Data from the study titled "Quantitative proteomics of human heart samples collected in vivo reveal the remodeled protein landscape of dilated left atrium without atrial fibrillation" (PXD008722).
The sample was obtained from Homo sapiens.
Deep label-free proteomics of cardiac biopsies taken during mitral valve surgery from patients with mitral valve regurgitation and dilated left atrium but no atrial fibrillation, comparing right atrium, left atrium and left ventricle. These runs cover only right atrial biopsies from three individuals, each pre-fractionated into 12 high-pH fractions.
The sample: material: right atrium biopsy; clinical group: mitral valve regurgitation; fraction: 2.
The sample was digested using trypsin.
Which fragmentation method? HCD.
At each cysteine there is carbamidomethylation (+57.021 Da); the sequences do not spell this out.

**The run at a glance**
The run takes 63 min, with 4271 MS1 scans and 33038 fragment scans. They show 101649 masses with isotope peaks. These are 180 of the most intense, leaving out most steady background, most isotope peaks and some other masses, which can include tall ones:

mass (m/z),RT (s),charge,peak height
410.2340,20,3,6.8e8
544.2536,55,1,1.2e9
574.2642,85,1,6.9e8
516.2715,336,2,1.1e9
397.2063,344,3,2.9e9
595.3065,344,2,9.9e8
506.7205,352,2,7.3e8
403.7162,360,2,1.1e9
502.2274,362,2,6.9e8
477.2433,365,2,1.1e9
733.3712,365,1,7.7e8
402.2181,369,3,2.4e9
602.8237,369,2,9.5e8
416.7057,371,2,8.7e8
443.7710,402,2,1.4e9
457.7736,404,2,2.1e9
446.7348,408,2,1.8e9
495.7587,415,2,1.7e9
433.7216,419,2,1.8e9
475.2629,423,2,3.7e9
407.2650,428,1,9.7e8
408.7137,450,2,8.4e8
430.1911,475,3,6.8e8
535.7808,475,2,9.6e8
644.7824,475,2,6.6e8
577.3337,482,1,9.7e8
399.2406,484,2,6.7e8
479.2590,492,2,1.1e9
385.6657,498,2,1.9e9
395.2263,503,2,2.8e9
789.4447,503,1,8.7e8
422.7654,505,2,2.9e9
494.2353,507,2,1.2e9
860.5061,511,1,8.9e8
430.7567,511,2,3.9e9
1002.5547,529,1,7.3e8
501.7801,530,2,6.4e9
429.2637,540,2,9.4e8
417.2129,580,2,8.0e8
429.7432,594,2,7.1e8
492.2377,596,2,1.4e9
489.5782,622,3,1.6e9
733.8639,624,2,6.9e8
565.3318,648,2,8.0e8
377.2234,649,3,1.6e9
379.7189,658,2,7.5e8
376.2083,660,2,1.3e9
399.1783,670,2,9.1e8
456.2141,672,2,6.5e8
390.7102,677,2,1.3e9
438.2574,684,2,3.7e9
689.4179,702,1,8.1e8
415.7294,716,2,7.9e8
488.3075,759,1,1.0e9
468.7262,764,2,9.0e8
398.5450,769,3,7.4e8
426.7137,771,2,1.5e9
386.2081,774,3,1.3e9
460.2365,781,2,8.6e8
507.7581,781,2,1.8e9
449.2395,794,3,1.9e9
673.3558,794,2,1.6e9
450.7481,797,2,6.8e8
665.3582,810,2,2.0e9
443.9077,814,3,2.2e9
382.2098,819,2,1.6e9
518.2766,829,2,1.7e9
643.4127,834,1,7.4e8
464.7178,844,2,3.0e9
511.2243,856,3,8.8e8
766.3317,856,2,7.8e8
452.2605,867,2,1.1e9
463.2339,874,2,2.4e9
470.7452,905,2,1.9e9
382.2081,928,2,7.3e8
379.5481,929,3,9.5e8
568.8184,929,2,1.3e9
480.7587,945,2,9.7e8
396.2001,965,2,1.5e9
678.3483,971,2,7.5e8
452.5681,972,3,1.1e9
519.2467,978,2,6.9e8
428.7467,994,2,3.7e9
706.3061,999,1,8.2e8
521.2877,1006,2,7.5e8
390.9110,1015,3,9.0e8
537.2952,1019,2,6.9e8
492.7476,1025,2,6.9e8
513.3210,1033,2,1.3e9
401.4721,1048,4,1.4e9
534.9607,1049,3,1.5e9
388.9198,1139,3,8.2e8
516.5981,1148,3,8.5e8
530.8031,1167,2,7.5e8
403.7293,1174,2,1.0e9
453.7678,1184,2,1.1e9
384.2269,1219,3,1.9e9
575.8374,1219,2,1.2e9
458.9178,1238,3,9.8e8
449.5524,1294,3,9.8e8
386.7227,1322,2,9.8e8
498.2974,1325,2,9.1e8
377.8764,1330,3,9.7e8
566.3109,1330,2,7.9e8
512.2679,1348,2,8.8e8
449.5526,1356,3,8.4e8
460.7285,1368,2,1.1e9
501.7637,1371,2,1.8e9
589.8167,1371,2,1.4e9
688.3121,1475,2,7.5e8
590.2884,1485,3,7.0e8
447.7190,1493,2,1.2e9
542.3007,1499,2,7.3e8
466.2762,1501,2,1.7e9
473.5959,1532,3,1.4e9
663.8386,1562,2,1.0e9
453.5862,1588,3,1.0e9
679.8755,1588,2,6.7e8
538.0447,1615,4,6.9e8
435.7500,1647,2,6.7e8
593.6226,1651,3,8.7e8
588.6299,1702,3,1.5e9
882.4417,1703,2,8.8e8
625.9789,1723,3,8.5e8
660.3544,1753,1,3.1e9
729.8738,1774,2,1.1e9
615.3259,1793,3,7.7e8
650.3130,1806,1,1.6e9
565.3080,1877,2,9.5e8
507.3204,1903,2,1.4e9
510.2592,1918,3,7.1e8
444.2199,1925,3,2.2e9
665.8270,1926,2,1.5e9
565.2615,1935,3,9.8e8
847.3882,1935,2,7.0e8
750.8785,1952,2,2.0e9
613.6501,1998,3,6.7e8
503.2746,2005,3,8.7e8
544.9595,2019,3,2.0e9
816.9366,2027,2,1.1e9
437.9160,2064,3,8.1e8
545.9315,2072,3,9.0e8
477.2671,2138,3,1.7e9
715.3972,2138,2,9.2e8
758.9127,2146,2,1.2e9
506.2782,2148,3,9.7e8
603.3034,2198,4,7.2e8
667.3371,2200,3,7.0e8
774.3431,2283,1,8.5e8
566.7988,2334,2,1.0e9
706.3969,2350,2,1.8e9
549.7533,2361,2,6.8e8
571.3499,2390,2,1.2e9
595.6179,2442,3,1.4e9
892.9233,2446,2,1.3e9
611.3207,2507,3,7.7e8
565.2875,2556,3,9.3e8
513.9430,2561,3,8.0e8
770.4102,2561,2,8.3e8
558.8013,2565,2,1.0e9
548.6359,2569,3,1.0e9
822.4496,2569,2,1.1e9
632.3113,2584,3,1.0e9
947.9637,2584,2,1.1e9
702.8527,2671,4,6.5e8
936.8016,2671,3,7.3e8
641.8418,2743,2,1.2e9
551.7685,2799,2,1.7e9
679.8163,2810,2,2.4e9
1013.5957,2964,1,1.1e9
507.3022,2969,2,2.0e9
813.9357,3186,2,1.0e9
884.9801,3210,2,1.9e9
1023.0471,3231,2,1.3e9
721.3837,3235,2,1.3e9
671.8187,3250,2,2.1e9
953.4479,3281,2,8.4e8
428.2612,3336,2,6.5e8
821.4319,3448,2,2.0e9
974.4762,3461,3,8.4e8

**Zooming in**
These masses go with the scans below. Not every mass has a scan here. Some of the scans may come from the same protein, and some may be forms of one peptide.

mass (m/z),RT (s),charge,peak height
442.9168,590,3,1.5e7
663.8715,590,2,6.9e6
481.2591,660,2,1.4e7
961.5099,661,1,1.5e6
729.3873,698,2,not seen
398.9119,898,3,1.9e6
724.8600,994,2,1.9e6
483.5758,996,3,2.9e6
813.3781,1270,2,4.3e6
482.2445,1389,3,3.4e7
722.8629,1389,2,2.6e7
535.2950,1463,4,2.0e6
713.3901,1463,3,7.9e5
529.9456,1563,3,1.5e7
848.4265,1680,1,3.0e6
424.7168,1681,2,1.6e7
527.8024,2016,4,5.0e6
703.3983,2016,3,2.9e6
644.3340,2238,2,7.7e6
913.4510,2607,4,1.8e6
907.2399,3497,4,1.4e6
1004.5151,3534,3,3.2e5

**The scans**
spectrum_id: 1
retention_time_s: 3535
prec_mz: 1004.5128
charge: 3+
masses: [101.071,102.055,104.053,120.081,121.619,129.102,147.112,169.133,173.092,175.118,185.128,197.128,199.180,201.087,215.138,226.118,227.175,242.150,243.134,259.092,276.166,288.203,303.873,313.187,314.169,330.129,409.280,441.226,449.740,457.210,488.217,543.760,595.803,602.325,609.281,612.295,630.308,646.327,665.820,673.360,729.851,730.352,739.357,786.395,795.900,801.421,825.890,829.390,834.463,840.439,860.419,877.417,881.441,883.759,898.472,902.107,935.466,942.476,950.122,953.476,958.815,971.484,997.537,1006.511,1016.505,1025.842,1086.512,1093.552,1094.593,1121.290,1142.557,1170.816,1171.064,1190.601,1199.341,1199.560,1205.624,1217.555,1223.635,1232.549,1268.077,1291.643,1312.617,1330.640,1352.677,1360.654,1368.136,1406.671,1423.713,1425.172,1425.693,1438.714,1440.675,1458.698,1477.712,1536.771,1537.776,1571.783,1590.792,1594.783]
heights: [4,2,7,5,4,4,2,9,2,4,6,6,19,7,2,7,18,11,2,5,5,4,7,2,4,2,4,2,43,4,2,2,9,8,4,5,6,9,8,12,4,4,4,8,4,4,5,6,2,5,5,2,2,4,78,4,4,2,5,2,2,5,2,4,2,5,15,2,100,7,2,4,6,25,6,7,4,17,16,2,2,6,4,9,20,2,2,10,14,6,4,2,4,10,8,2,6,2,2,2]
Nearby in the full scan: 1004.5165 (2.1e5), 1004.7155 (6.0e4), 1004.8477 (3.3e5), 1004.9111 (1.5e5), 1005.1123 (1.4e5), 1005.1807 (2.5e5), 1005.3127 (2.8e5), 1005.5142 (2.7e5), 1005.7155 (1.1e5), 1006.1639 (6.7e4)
What each peak is: no ion series assigned
Matches: no peptide assigned

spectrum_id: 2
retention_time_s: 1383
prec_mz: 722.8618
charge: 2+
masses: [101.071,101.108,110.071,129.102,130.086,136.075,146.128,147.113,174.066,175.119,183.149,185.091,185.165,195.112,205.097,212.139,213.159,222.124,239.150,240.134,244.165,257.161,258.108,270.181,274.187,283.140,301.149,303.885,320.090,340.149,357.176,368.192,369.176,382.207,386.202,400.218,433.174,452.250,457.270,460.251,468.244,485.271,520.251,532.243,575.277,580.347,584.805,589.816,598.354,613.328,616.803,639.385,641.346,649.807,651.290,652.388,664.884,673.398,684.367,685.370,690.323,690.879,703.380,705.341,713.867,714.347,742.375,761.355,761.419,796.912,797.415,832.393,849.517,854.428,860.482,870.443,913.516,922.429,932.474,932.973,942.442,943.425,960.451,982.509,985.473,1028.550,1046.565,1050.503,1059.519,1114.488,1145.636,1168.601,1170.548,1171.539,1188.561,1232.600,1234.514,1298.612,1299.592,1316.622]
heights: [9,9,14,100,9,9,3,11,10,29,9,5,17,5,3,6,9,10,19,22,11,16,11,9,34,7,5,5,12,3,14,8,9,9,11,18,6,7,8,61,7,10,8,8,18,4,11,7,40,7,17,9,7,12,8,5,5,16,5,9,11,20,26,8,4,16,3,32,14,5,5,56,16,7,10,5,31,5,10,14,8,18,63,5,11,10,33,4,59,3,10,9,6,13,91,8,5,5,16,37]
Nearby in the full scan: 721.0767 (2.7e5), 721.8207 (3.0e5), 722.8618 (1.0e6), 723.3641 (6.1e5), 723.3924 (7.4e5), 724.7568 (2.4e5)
What each peak is: y1 at 175.12, y2 at 274.19, y4 at 460.25, y5 at 575.28, y6 at 761.36, y7 at 832.39, y8 at 960.45, y9 at 1059.52, y10 at 1188.56, y11 at 1316.62, b2 at 257.16, b3 at 386.20, b4 at 485.27, b5 at 613.33, b6 at 684.37, b7 at 870.44, b8 at 985.47, b10 at 1171.54, y8-H2O at 942.44, y8-NH3 at 943.43, y10-H2O at 1170.55, y11-H2O at 1298.61, y11-NH3 at 1299.59, y11-H2O 2+ at 649.81, b2-H2O at 239.15, b2-NH3 at 240.13, b3-H2O at 368.19, b3-NH3 at 369.18, b4-NH3 at 468.24, a1 at 101.11, precursor-NH3 2+ at 714.35, int. QE at 258.11, int. QEV at 357.18, imm Q at 101.07
Matches:
1. KQEVQAWDGEVR | 99%
Looks chimeric with: GDKVWVYPPEKK, 2+, precursor 723.39. Ions: y1 at 147.11, b3 at 301.15, b4 at 400.22, y5 at 598.35, b6 at 685.37, y6 at 761.42, y7 at 860.48, y8 at 1046.57, y9 at 1145.64

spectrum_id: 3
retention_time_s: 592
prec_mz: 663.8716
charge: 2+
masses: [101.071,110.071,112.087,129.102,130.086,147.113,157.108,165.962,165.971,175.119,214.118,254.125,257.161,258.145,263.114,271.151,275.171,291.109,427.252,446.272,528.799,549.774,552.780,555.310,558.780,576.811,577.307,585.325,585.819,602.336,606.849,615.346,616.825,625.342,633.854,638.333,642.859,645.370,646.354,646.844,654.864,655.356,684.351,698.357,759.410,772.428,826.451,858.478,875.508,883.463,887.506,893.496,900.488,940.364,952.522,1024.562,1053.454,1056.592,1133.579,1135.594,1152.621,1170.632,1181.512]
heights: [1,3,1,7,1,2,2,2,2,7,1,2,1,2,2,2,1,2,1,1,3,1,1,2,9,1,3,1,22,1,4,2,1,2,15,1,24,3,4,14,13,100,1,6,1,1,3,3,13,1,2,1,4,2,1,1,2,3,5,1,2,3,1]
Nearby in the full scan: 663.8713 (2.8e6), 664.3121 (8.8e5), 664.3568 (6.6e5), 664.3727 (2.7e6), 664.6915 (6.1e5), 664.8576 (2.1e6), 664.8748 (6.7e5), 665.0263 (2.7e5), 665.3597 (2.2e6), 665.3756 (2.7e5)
What each peak is: y1 at 175.12, y6 at 772.43, y7 at 900.49, y8 at 1056.59, y8 2+ at 528.80, y9 2+ at 606.85, b2 at 271.15, b3 at 427.25, b4 at 555.31, b5 at 684.35, b8 at 1024.56, b9 at 1152.62, b9 2+ at 576.81, y1-H2O at 157.11, y7-NH3 at 883.46, b2-NH3 at 254.13, b7-NH3 at 893.50, b9-NH3 at 1135.59, precursor-H2O 2+ at 654.86, precursor-NH3 2+ at 655.36, imm Q at 101.07, imm R-NH3 at 112.09
Matches:
1. NRRQELLNQR | 99%

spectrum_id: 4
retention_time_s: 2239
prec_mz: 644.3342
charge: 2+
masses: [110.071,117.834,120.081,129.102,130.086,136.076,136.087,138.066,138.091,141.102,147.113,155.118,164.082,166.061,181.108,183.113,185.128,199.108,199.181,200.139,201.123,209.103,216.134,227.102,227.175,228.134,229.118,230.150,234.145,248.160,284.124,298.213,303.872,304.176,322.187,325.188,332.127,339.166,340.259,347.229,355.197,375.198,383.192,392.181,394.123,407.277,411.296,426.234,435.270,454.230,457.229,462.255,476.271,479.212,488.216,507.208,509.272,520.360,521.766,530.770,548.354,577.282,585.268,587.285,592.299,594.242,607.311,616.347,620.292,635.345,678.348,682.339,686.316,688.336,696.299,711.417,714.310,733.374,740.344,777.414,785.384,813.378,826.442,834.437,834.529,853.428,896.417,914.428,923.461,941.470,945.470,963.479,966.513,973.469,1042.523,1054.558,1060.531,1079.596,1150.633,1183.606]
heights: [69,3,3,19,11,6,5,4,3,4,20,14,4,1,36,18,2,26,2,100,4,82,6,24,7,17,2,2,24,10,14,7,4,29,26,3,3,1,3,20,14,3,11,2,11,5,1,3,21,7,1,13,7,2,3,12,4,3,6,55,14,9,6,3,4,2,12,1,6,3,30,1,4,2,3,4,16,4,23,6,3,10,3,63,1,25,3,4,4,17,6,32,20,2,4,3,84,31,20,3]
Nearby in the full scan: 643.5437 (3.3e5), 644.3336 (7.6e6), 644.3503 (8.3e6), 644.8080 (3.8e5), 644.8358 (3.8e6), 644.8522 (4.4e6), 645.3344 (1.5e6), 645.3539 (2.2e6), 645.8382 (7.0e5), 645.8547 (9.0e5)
What each peak is: y1 at 147.11, y2 at 248.16, y3 at 347.23, y4 at 476.27, y5 at 607.31, y6 at 678.35, y7 at 777.41, y8 at 834.44, y9 at 963.48, y10 at 1060.53, y10 2+ at 530.77, b2 at 228.13, b3 at 325.19, b4 at 454.23, y1-H2O at 129.10, y1-NH3 at 130.09, y2-H2O at 230.15, y9-H2O at 945.47, y10-H2O at 1042.52, y10-H2O 2+ at 521.77, a2 at 200.14, a4 at 426.23, int. PEG at 284.12, int. AME at 332.13, int. PEGV at 383.19, int. PEGVAM at 585.27
Matches:
1. NLPEGVAMEVTK | 99%
Looks chimeric with: HALIIYDDLSK, 2+, precursor 644.35. Ions: b2 at 209.10, y2 at 234.15, b3 at 322.19, b4 at 435.27, y4 at 462.26, b5 at 548.35, y5 at 577.28, b6 at 711.42, y6 at 740.34, b7 at 826.44, y7 at 853.43, b8 at 941.47, y8 at 966.51, b9 at 1054.56, y9 at 1079.60, y10 at 1150.63

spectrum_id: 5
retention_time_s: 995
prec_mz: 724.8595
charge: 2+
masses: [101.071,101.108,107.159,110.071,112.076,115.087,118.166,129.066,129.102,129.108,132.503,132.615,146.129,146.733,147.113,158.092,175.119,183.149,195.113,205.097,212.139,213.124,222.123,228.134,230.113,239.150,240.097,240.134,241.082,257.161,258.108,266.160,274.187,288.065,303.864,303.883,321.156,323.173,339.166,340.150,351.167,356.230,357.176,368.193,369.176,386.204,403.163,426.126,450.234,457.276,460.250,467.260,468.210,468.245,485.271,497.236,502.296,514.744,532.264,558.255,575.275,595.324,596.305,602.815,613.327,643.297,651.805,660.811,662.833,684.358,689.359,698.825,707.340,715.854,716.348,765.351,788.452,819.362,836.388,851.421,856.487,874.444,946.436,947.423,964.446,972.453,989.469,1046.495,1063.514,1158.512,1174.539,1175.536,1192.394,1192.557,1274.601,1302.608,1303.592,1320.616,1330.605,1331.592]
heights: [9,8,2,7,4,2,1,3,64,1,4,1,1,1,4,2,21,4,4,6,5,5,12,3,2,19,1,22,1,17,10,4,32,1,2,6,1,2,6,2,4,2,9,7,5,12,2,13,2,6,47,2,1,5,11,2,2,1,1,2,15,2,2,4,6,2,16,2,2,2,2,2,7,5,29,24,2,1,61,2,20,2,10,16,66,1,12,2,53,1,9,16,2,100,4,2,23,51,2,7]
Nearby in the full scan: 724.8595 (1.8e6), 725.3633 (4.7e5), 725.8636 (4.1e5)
Relative to scan 2, this peptide measures about 4.00 Da heavier. Recurring here: that scan's b2, b3, b4, b5, y1, y2, y4 and y5. Moved by the same mass: that scan's b7 to 874.44, b8 to 989.47, b10 to 1175.54, y6 to 765.35, y7 to 836.39.
What each peak is: y1 at 175.12, y2 at 274.19, y4 at 460.25, y5 at 575.28, y6 at 765.35, y7 at 836.39, y8 at 964.45, y9 at 1063.51, y9 2+ at 532.26, y10 at 1192.56, y11 at 1320.62, y11 2+ at 660.81, b2 at 257.16, b3 at 386.20, b4 at 485.27, b5 at 613.33, b7 at 874.44, b8 at 989.47, b9 at 1046.50, b10 at 1175.54, b11 at 1274.60, y1-NH3 at 158.09, y5-NH3 at 558.26, y7-NH3 at 819.36, y8-H2O at 946.44, y8-NH3 at 947.42, y10-H2O at 1174.54, y11-H2O at 1302.61, y11-NH3 at 1303.59, y11-H2O 2+ at 651.81, b2-H2O at 239.15, b2-NH3 at 240.13, b3-H2O at 368.19, b3-NH3 at 369.18, b4-H2O at 467.26, b4-NH3 at 468.25, b5-H2O at 595.32, b5-NH3 at 596.31, b9-H2O 2+ at 514.74, b10-NH3 at 1158.51, a1 at 101.11, a4 at 457.28, precursor-H2O 2+ at 715.85, precursor-NH3 2+ at 716.35, int. VQ at 228.13, int. QE-CO at 230.11, int. QE-H2O at 240.10, int. QE at 258.11, int. QEV-H2O at 339.17, int. QEV at 357.18, imm Q at 101.07
Matches:
1. KQEVQAW(+3.99)DGEVR | 90%

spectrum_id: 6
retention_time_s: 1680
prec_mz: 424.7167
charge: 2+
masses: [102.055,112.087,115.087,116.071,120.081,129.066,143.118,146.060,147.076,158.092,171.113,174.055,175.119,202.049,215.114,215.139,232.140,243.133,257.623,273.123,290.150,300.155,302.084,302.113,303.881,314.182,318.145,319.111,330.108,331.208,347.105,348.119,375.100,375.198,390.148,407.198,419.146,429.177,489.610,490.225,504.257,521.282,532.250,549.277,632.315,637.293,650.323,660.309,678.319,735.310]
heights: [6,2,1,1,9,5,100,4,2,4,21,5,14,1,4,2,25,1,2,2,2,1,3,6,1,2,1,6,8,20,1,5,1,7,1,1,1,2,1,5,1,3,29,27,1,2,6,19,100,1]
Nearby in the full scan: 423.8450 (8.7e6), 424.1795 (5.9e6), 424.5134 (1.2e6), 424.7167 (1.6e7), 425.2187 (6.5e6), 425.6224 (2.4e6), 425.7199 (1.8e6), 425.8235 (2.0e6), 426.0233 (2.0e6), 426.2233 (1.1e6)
What each peak is: y1 at 175.12, y2 at 232.14, y3 at 331.21, y4 at 549.28, y5 at 678.32, b2 at 171.11, b3 at 300.16, y1-NH3 at 158.09, y2-NH3 at 215.11, y3-NH3 at 314.18, y4-NH3 at 532.25, y5-H2O at 660.31, a2 at 143.12, int. LE-CO at 215.14, int. LE at 243.13, int. W(+31.99)V-CO at 290.15, int. W(+31.99)V at 318.15, int. EW(+31.99)-H2O at 330.11, int. EW(+31.99) at 348.12, imm E at 102.06, imm R-NH3 at 112.09
Matches:
1. GLEW(+31.99)VGR | 90%

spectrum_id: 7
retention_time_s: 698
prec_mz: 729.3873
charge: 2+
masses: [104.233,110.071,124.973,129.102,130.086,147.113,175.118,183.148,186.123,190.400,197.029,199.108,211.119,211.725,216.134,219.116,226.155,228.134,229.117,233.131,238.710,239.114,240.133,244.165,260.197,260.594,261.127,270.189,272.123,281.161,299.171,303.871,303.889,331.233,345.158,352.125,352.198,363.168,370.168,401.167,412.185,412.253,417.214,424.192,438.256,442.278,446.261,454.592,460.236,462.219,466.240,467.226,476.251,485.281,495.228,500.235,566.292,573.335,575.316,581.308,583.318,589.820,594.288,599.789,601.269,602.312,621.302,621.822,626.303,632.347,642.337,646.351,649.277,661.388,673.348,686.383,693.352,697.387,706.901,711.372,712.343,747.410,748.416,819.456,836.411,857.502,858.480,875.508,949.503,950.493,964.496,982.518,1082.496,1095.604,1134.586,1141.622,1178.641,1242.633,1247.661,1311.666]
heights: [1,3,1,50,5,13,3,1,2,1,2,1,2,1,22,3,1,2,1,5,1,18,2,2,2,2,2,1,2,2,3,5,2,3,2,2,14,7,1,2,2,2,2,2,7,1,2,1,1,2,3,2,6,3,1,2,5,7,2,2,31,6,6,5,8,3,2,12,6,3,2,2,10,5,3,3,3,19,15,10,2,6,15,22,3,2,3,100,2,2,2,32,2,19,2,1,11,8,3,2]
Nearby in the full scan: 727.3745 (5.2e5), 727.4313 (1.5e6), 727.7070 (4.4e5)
What each peak is: y1 at 147.11, y2 at 260.20, y3 at 331.23, y4 at 446.26, y6 at 661.39, y7 at 748.42, y8 at 819.46, y9 at 982.52, y10 at 1095.60, y11 at 1242.63, y11 2+ at 621.82, b2 at 216.13, b3 at 363.17, b4 at 476.25, b11 2+ at 599.79, b12 at 1311.67, y1-H2O at 129.10, y1-NH3 at 130.09, y9-H2O at 964.50, y11-CH4SO at 1178.64, y11-CH4SO 2+ at 589.82, b2-NH3 at 199.11, b3-CH4SO at 299.17, b3-H2O at 345.16, b4-CH4SO at 412.25, b5-CH4SO at 575.32, b5-H2O at 621.30, b6-CH4SO at 646.35, b12-CH4SO at 1247.66, precursor-CH4SO 2+ at 697.39, int. M(+15.99)IY at 424.19, int. M(+15.99)IYA at 495.23
Matches:
1. SKM(+15.99)IYASSKDAIK | 99%

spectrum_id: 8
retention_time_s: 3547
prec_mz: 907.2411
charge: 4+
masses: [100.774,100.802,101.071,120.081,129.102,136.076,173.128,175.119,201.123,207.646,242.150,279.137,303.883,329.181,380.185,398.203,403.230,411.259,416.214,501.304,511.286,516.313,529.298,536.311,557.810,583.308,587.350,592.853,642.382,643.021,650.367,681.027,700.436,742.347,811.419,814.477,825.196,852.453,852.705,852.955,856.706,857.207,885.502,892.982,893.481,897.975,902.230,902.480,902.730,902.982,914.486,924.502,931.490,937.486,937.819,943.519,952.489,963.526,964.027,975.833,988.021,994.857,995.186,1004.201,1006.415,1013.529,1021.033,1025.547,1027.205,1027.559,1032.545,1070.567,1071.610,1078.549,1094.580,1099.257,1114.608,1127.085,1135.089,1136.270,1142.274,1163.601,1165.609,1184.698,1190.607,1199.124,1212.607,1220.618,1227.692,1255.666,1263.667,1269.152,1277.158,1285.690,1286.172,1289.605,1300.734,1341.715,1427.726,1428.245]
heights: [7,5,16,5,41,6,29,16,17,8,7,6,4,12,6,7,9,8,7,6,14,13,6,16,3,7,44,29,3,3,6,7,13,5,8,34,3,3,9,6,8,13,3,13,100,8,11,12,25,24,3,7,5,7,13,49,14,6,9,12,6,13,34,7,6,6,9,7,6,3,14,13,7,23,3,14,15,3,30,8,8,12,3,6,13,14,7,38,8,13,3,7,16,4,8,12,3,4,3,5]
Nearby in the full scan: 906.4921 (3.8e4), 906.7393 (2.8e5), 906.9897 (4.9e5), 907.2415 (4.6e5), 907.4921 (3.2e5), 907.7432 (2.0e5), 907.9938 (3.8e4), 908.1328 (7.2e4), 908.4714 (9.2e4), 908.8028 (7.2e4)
What each peak is: no ion series assigned
Matches: no peptide assigned

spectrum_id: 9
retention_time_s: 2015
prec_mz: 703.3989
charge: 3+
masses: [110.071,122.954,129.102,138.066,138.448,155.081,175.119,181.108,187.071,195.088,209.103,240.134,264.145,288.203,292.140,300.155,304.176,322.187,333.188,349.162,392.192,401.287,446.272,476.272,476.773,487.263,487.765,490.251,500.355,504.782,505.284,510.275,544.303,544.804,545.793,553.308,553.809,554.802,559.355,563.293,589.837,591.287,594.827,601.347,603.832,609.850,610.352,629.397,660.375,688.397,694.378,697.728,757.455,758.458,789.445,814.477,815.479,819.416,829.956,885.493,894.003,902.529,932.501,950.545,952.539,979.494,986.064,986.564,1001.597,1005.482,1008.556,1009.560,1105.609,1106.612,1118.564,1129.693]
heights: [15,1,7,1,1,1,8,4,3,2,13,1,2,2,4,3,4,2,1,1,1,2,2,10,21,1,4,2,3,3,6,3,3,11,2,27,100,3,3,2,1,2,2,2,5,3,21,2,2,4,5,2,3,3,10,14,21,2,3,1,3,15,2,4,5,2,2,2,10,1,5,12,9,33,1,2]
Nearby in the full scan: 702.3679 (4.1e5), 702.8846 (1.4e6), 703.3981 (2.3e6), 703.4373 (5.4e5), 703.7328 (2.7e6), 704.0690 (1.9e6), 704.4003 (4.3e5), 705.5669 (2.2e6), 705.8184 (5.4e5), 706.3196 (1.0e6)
What each peak is: y1 at 175.12, y3 at 333.19, y4 at 446.27, y5 at 559.36, y6 at 688.40, y7 at 789.45, y8 at 902.53, y9 at 1001.60, y10 at 1129.69, y16 2+ at 829.96, y17 2+ at 894.00, y18 2+ at 950.55, y19 2+ at 986.06, b2 at 209.10, b3 at 322.19, b10 at 979.49, b10 2+ at 490.25, b12 2+ at 603.83, b13 2+ at 660.38, b3-H2O at 304.18, b12-H2O 2+ at 594.83, a2 at 181.11, precursor-NH3 3+ at 697.73, imm H at 110.07, y19 2+ M+1 at 986.56
Matches:
1. HALKGAGTNEKVLTEIIASR | 99%

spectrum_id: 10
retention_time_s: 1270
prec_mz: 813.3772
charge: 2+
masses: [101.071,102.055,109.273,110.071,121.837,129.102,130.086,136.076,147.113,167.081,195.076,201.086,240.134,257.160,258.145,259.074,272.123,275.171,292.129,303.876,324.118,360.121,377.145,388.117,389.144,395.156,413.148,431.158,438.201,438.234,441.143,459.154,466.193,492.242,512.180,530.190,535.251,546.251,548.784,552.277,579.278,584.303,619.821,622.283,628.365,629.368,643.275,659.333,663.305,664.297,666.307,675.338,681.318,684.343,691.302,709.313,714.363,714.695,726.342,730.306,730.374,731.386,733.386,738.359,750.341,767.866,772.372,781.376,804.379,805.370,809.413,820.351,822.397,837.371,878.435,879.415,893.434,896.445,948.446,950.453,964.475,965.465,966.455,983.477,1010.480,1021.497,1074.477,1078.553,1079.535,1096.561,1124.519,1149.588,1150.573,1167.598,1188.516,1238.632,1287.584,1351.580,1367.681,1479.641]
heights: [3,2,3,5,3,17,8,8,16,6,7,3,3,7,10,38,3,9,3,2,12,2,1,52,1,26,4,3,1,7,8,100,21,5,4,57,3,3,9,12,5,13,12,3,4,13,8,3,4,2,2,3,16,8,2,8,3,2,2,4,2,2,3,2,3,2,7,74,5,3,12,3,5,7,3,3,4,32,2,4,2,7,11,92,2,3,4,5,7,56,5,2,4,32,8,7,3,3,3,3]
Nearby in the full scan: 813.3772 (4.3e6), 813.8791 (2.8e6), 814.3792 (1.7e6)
What each peak is: y1 at 147.11, y2 at 275.17, y3 at 438.23, y4 at 552.28, y5 at 681.32, y6 at 809.41, y7 at 896.45, y8 at 983.48, y8 2+ at 492.24, y9 at 1096.56, y9 2+ at 548.78, y10 at 1167.60, y10 2+ at 584.30, y11 at 1238.63, y11 2+ at 619.82, y12 at 1367.68, y12 2+ at 684.34, b2 at 259.07, b3 at 388.12, b4 at 459.15, b5 at 530.19, b6 at 643.28, b7 at 730.31, b10 at 1074.48, b11 at 1188.52, b12 at 1351.58, b13 at 1479.64, y1-H2O at 129.10, y1-NH3 at 130.09, y2-H2O at 257.16, y2-NH3 at 258.15, y4-NH3 at 535.25, y5-H2O at 663.31, y5-NH3 at 664.30, y7-H2O at 878.44, y7-NH3 at 879.42, y8-H2O at 965.47, y8-NH3 at 966.46, y9-H2O at 1078.55, y9-NH3 at 1079.54, y10-H2O at 1149.59, y10-NH3 at 1150.57, y12-H2O 2+ at 675.34, b2-CH4SO at 195.08, b3-CH4SO at 324.12, b4-CH4SO at 395.16, b4-H2O at 441.14, b5-CH4SO at 466.19, b5-H2O at 512.18, b6-CH4SO at 579.28, b7-CH4SO at 666.31, b10-CH4SO at 1010.48, b11-CH4SO at 1124.52, b12-CH4SO at 1287.58, a3 at 360.12, a4 at 431.16, precursor-CH4SO 2+ at 781.38, int. EA at 201.09, int. EAA at 272.12, int. YQ at 292.13, imm Q at 101.07, imm E at 102.06, imm Y at 136.08
Matches:
1. (-17.03)-QM(+15.99)EAALSSKENYQK | 99%

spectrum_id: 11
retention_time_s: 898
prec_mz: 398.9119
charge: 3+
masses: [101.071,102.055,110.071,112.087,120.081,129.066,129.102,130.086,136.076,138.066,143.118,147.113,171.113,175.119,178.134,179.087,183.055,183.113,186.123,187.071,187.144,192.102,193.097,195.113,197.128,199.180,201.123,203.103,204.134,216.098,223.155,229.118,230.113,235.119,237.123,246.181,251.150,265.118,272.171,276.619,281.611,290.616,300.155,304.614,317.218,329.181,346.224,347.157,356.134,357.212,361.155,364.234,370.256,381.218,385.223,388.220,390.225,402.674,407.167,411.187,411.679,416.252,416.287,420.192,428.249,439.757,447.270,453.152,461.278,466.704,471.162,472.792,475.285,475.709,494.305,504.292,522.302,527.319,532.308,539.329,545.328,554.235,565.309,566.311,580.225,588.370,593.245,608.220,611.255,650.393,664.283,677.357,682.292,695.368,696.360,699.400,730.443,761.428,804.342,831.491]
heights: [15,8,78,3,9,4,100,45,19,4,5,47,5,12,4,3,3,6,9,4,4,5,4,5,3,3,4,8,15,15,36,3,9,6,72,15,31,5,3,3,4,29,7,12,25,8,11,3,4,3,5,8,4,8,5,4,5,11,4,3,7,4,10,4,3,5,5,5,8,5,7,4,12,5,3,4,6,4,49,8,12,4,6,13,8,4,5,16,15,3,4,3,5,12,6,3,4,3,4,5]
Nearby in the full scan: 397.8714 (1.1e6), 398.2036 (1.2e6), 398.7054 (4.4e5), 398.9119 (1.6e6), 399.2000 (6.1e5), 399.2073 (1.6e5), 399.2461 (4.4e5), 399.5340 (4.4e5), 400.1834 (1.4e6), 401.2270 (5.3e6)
What each peak is: y1 at 147.11, y2 at 246.18, y3 at 317.22, y4 at 416.29, y5 at 545.33, y7 at 730.44, y8 at 831.49, y8 2+ at 416.25, y9 2+ at 472.79, b2 at 251.15, b3 at 364.23, b5 at 522.30, b6 at 650.39, b7 2+ at 390.23, b8 2+ at 439.76, y1-H2O at 129.10, y1-NH3 at 130.09, y5-H2O at 527.32, y7-NH3 2+ at 357.21, b3-H2O at 346.22, b4-H2O at 447.27, b5-H2O at 504.29, b7-H2O at 761.43, b7-H2O 2+ at 381.22, a2 at 223.16, a5 at 494.31, int. EVA at 300.16, int. KEVA at 428.25, imm E at 102.06, imm H at 110.07
Matches:
1. HILTGKEVAVK | 99%

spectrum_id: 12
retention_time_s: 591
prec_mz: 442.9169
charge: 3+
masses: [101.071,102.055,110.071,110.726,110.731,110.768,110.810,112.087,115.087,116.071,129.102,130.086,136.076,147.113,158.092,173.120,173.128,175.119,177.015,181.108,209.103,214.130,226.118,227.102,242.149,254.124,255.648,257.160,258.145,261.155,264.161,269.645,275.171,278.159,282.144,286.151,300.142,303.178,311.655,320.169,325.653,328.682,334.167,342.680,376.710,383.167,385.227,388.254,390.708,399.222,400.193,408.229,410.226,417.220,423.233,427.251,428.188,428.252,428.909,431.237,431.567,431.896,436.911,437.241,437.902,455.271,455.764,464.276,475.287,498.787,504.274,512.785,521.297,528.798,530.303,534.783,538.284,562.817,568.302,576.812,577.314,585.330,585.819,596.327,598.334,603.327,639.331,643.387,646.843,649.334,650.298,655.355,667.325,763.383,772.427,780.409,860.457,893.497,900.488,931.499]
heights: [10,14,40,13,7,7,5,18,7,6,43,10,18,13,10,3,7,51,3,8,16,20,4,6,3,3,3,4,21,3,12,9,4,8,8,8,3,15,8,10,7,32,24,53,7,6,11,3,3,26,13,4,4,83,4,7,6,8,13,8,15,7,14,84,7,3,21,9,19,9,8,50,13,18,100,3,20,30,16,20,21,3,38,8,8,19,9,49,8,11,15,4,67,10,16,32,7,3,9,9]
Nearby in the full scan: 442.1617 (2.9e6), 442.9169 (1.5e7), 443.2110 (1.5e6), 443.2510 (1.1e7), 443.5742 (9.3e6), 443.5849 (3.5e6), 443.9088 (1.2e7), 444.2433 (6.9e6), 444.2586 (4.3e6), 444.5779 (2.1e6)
Same neutral mass as scan 3, at another charge and at about the same time. The peaks in common include that scan's b3, b9 2+, y1, y6, y7 and y8 2+.
What each peak is: y1 at 175.12, y2 at 303.18, y3 at 417.22, y4 at 530.30, y5 at 643.39, y6 at 772.43, y7 at 900.49, y8 2+ at 528.80, b3 at 427.25, b3 2+ at 214.13, b4 2+ at 278.16, b5 2+ at 342.68, b6 2+ at 399.22, b7 2+ at 455.76, b8 2+ at 512.79, b9 2+ at 576.81, y1-NH3 at 158.09, y2-NH3 at 286.15, y3-NH3 at 400.19, y9-NH3 2+ at 598.33, b2-NH3 at 254.12, b3-NH3 at 410.23, b4-NH3 at 538.28, b4-NH3 2+ at 269.65, b5-NH3 at 667.33, b5-NH3 2+ at 334.17, b6-NH3 at 780.41, b6-NH3 2+ at 390.71, b7-NH3 at 893.50, b8-NH3 2+ at 504.27, b9-NH3 2+ at 568.30, precursor-H2O 3+ at 436.91, precursor-NH3 3+ at 437.24, imm Q at 101.07, imm E at 102.06, imm R-NH3 at 112.09, b9 2+ M+1 at 577.31
Matches:
1. NRRQELLNQR | 99%

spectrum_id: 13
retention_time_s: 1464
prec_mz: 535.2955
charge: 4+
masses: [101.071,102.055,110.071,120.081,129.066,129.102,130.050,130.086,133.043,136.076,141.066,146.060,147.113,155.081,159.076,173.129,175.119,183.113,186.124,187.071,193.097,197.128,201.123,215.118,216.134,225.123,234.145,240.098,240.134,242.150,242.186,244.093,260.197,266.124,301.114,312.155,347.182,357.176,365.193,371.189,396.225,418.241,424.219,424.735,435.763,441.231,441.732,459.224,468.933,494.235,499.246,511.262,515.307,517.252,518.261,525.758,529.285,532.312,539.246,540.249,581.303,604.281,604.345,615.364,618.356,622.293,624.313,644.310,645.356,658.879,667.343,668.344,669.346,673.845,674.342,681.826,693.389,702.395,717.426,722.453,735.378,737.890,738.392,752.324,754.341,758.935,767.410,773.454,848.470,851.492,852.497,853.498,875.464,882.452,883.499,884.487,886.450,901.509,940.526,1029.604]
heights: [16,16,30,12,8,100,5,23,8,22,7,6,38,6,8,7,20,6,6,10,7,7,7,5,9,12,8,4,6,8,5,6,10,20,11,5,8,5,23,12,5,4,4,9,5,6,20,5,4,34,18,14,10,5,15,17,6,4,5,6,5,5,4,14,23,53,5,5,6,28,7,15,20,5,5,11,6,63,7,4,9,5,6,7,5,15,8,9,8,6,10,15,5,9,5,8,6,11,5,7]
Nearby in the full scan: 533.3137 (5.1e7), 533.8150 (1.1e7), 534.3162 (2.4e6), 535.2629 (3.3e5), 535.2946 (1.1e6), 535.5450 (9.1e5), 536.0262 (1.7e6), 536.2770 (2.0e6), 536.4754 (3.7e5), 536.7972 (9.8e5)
What each peak is: y1 at 147.11, y2 at 260.20, y5 at 645.36, y6 at 773.45, y7 at 901.51, y8 at 1029.60, y8 2+ at 515.31, y10 2+ at 615.36, y11 2+ at 658.88, y12 2+ at 702.40, y13 2+ at 758.94, b2 at 266.12, b3 at 365.19, b4 at 494.24, b5 at 622.29, b6 at 735.38, y1-H2O at 129.10, y1-NH3 at 130.09, y2-H2O at 242.19, y7-H2O at 883.50, y7-NH3 at 884.49, y12-H2O 2+ at 693.39, b3-H2O at 347.18, b5-H2O at 604.28, int. QVE at 357.18, int. EQL at 371.19, imm Q at 101.07, imm E at 102.06, imm H at 110.07
Matches:
1. HQVEQLSSSLKQKEQQLK | 99%

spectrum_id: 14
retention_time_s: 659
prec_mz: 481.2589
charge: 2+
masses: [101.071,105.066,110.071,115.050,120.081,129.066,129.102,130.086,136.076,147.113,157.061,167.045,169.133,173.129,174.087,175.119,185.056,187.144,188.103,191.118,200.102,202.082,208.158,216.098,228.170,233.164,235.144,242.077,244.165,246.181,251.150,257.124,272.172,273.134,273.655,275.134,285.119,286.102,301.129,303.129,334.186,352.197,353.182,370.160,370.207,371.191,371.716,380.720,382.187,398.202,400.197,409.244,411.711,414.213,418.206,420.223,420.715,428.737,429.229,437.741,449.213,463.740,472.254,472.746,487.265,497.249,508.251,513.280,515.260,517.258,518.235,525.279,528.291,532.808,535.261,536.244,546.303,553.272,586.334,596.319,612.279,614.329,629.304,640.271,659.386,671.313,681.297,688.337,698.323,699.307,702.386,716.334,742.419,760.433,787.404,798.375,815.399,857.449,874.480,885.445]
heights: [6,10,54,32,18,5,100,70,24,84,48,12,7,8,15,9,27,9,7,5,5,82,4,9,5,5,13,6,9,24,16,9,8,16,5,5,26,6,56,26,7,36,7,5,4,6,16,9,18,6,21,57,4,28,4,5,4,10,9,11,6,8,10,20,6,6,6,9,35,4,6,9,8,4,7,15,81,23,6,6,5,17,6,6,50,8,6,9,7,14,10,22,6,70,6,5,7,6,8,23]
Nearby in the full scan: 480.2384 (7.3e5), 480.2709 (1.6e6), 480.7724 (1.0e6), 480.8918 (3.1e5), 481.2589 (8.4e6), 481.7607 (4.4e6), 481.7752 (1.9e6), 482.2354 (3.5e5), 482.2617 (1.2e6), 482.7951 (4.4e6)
What each peak is: y1 at 147.11, y2 at 246.18, y3 at 409.24, y4 at 546.30, y4 2+ at 273.66, y5 at 659.39, y6 at 760.43, y6 2+ at 380.72, y7 at 874.48, y7 2+ at 437.74, b2 at 202.08, b3 at 303.13, b5 at 553.27, b6 at 716.33, b7 at 815.40, y1-H2O at 129.10, y1-NH3 at 130.09, y2-H2O at 228.17, y4-H2O at 528.29, y6-H2O at 742.42, y6-H2O 2+ at 371.72, y7-NH3 at 857.45, y7-H2O 2+ at 428.74, y7-NH3 2+ at 429.23, b2-NH3 at 185.06, b3-H2O at 285.12, b3-NH3 at 286.10, b4-H2O at 398.20, b5-H2O at 535.26, b5-NH3 at 536.24, b6-H2O at 698.32, b6-NH3 at 699.31, b7-NH3 at 798.38, a2 at 174.09, a3 at 275.13, a5 at 525.28, a6 at 688.34, a7 at 787.40, precursor-H2O 2+ at 472.25, precursor-NH3 2+ at 472.75, int. NT-CO at 188.10, int. NT at 216.10, int. LH at 251.15, int. HY-CO at 273.13, int. HY at 301.13, int. TLH-H2O at 334.19, int. TLH at 352.20, int. HYV at 400.20, int. LHY at 414.21, int. LHYV at 513.28, int. TLHY at 515.26, imm H at 110.07, imm Y at 136.08
Matches:
1. SNTLHYVK | 99%

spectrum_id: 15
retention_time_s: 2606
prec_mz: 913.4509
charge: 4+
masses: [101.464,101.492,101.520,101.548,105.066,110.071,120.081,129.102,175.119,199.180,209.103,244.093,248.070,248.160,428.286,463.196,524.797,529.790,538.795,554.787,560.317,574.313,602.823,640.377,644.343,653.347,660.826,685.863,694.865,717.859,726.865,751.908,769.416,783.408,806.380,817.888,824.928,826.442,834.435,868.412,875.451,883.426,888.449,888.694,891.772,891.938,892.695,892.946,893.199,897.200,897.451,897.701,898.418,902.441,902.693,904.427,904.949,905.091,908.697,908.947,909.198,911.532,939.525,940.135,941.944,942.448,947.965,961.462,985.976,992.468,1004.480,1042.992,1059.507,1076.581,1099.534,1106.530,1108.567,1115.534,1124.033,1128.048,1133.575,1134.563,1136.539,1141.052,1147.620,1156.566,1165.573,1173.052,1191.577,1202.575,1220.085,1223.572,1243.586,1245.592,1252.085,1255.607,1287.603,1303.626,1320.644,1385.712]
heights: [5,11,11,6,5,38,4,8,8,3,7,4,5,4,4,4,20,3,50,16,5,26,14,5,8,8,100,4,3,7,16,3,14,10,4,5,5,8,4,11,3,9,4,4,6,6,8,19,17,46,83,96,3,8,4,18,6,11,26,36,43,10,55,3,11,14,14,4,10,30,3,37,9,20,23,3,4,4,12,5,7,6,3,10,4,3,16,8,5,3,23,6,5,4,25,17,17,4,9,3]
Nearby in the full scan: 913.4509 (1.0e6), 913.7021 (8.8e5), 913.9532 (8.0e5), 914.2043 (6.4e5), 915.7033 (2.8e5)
What each peak is: y1 at 175.12, y8 at 1108.57, y8 2+ at 554.79, y10 at 1320.64, y10 2+ at 660.83, y13 2+ at 817.89, y14 2+ at 868.41, y15 2+ at 941.94, y16 2+ at 992.47, y17 2+ at 1042.99, y18 2+ at 1099.53, y19 2+ at 1173.05, y21 2+ at 1252.09, y22 2+ at 1287.60, y23 3+ at 904.43, b5 at 640.38, b6 at 769.42, b7 at 826.44, b8 at 939.53, b9 at 1076.58, b9 2+ at 538.80, b10 at 1147.62, b10 2+ at 574.31, b11 2+ at 602.82, b12 2+ at 653.35, b13 2+ at 726.87, b14 2+ at 783.41, b21 2+ at 1165.57, y10-NH3 at 1303.63, y19-CH4SO 2+ at 1141.05, y21-CH4SO 2+ at 1220.09, y22-CH4SO 2+ at 1255.61, b9-H2O 2+ at 529.79, b12-H2O 2+ at 644.34, b13-H2O 2+ at 717.86, b15-H2O 2+ at 824.93, b16-H2O 2+ at 875.45, b21-H2O 2+ at 1156.57, a2 at 199.18, a8 at 911.53, precursor-CH4SO 4+ at 897.20, precursor-H2O 4+ at 908.70, precursor-NH3 4+ at 908.95, int. HA at 209.10, int. QD at 244.09, imm H at 110.07, imm F at 120.08, precursor-CH4SO 4+ M+1 at 897.45, precursor-CH4SO 4+ M+2 at 897.70, precursor-NH3 4+ M+1 at 909.20, y15 2+ M+1 at 942.45
Matches:
1. IIRQEEGLHAGTM(+15.99)LTTFTAQDPDRYMQQNIR as its M+1 isotope | 99%

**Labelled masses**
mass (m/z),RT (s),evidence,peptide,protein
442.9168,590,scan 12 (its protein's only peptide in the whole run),NRRQELLNQR,ITSN1 (rests on one peptide)
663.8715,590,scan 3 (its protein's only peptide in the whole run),NRRQELLNQR,ITSN1 (rests on one peptide)
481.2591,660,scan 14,SNTLHYVK,XPNPEP3
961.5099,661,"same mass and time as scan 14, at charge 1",SNTLHYVK,XPNPEP3
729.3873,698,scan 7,SKM(+15.99)IYASSKDAIK,CFL1 (or a close relative)
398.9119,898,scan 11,HILTGKEVAVK,MARK2
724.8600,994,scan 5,KQEVQAW(+3.99)DGEVR,USP5
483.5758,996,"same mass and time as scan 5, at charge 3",KQEVQAW(+3.99)DGEVR,USP5
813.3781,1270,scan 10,(-17.03)-QM(+15.99)EAALSSKENYQK,MSRA
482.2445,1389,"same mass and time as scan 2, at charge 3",KQEVQAWDGEVR,USP5
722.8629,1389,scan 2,KQEVQAWDGEVR,USP5
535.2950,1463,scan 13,HQVEQLSSSLKQKEQQLK,NUMA1
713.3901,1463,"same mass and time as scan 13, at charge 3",HQVEQLSSSLKQKEQQLK,NUMA1
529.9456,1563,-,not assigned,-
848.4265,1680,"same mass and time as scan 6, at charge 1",GLEW(+31.99)VGR,IGHV3-72 (or a close relative)
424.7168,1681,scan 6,GLEW(+31.99)VGR,IGHV3-72 (or a close relative)
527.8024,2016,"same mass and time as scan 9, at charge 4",HALKGAGTNEKVLTEIIASR,ANXA5
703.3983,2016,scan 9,HALKGAGTNEKVLTEIIASR,ANXA5
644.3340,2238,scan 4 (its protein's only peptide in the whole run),NLPEGVAMEVTK,MRPS10 (rests on one peptide)
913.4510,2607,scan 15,IIRQEEGLHAGTM(+15.99)LTTFTAQDPDRYMQQNIR as its M+1 isotope,CDH2
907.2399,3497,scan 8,not assigned,-
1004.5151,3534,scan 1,not assigned,-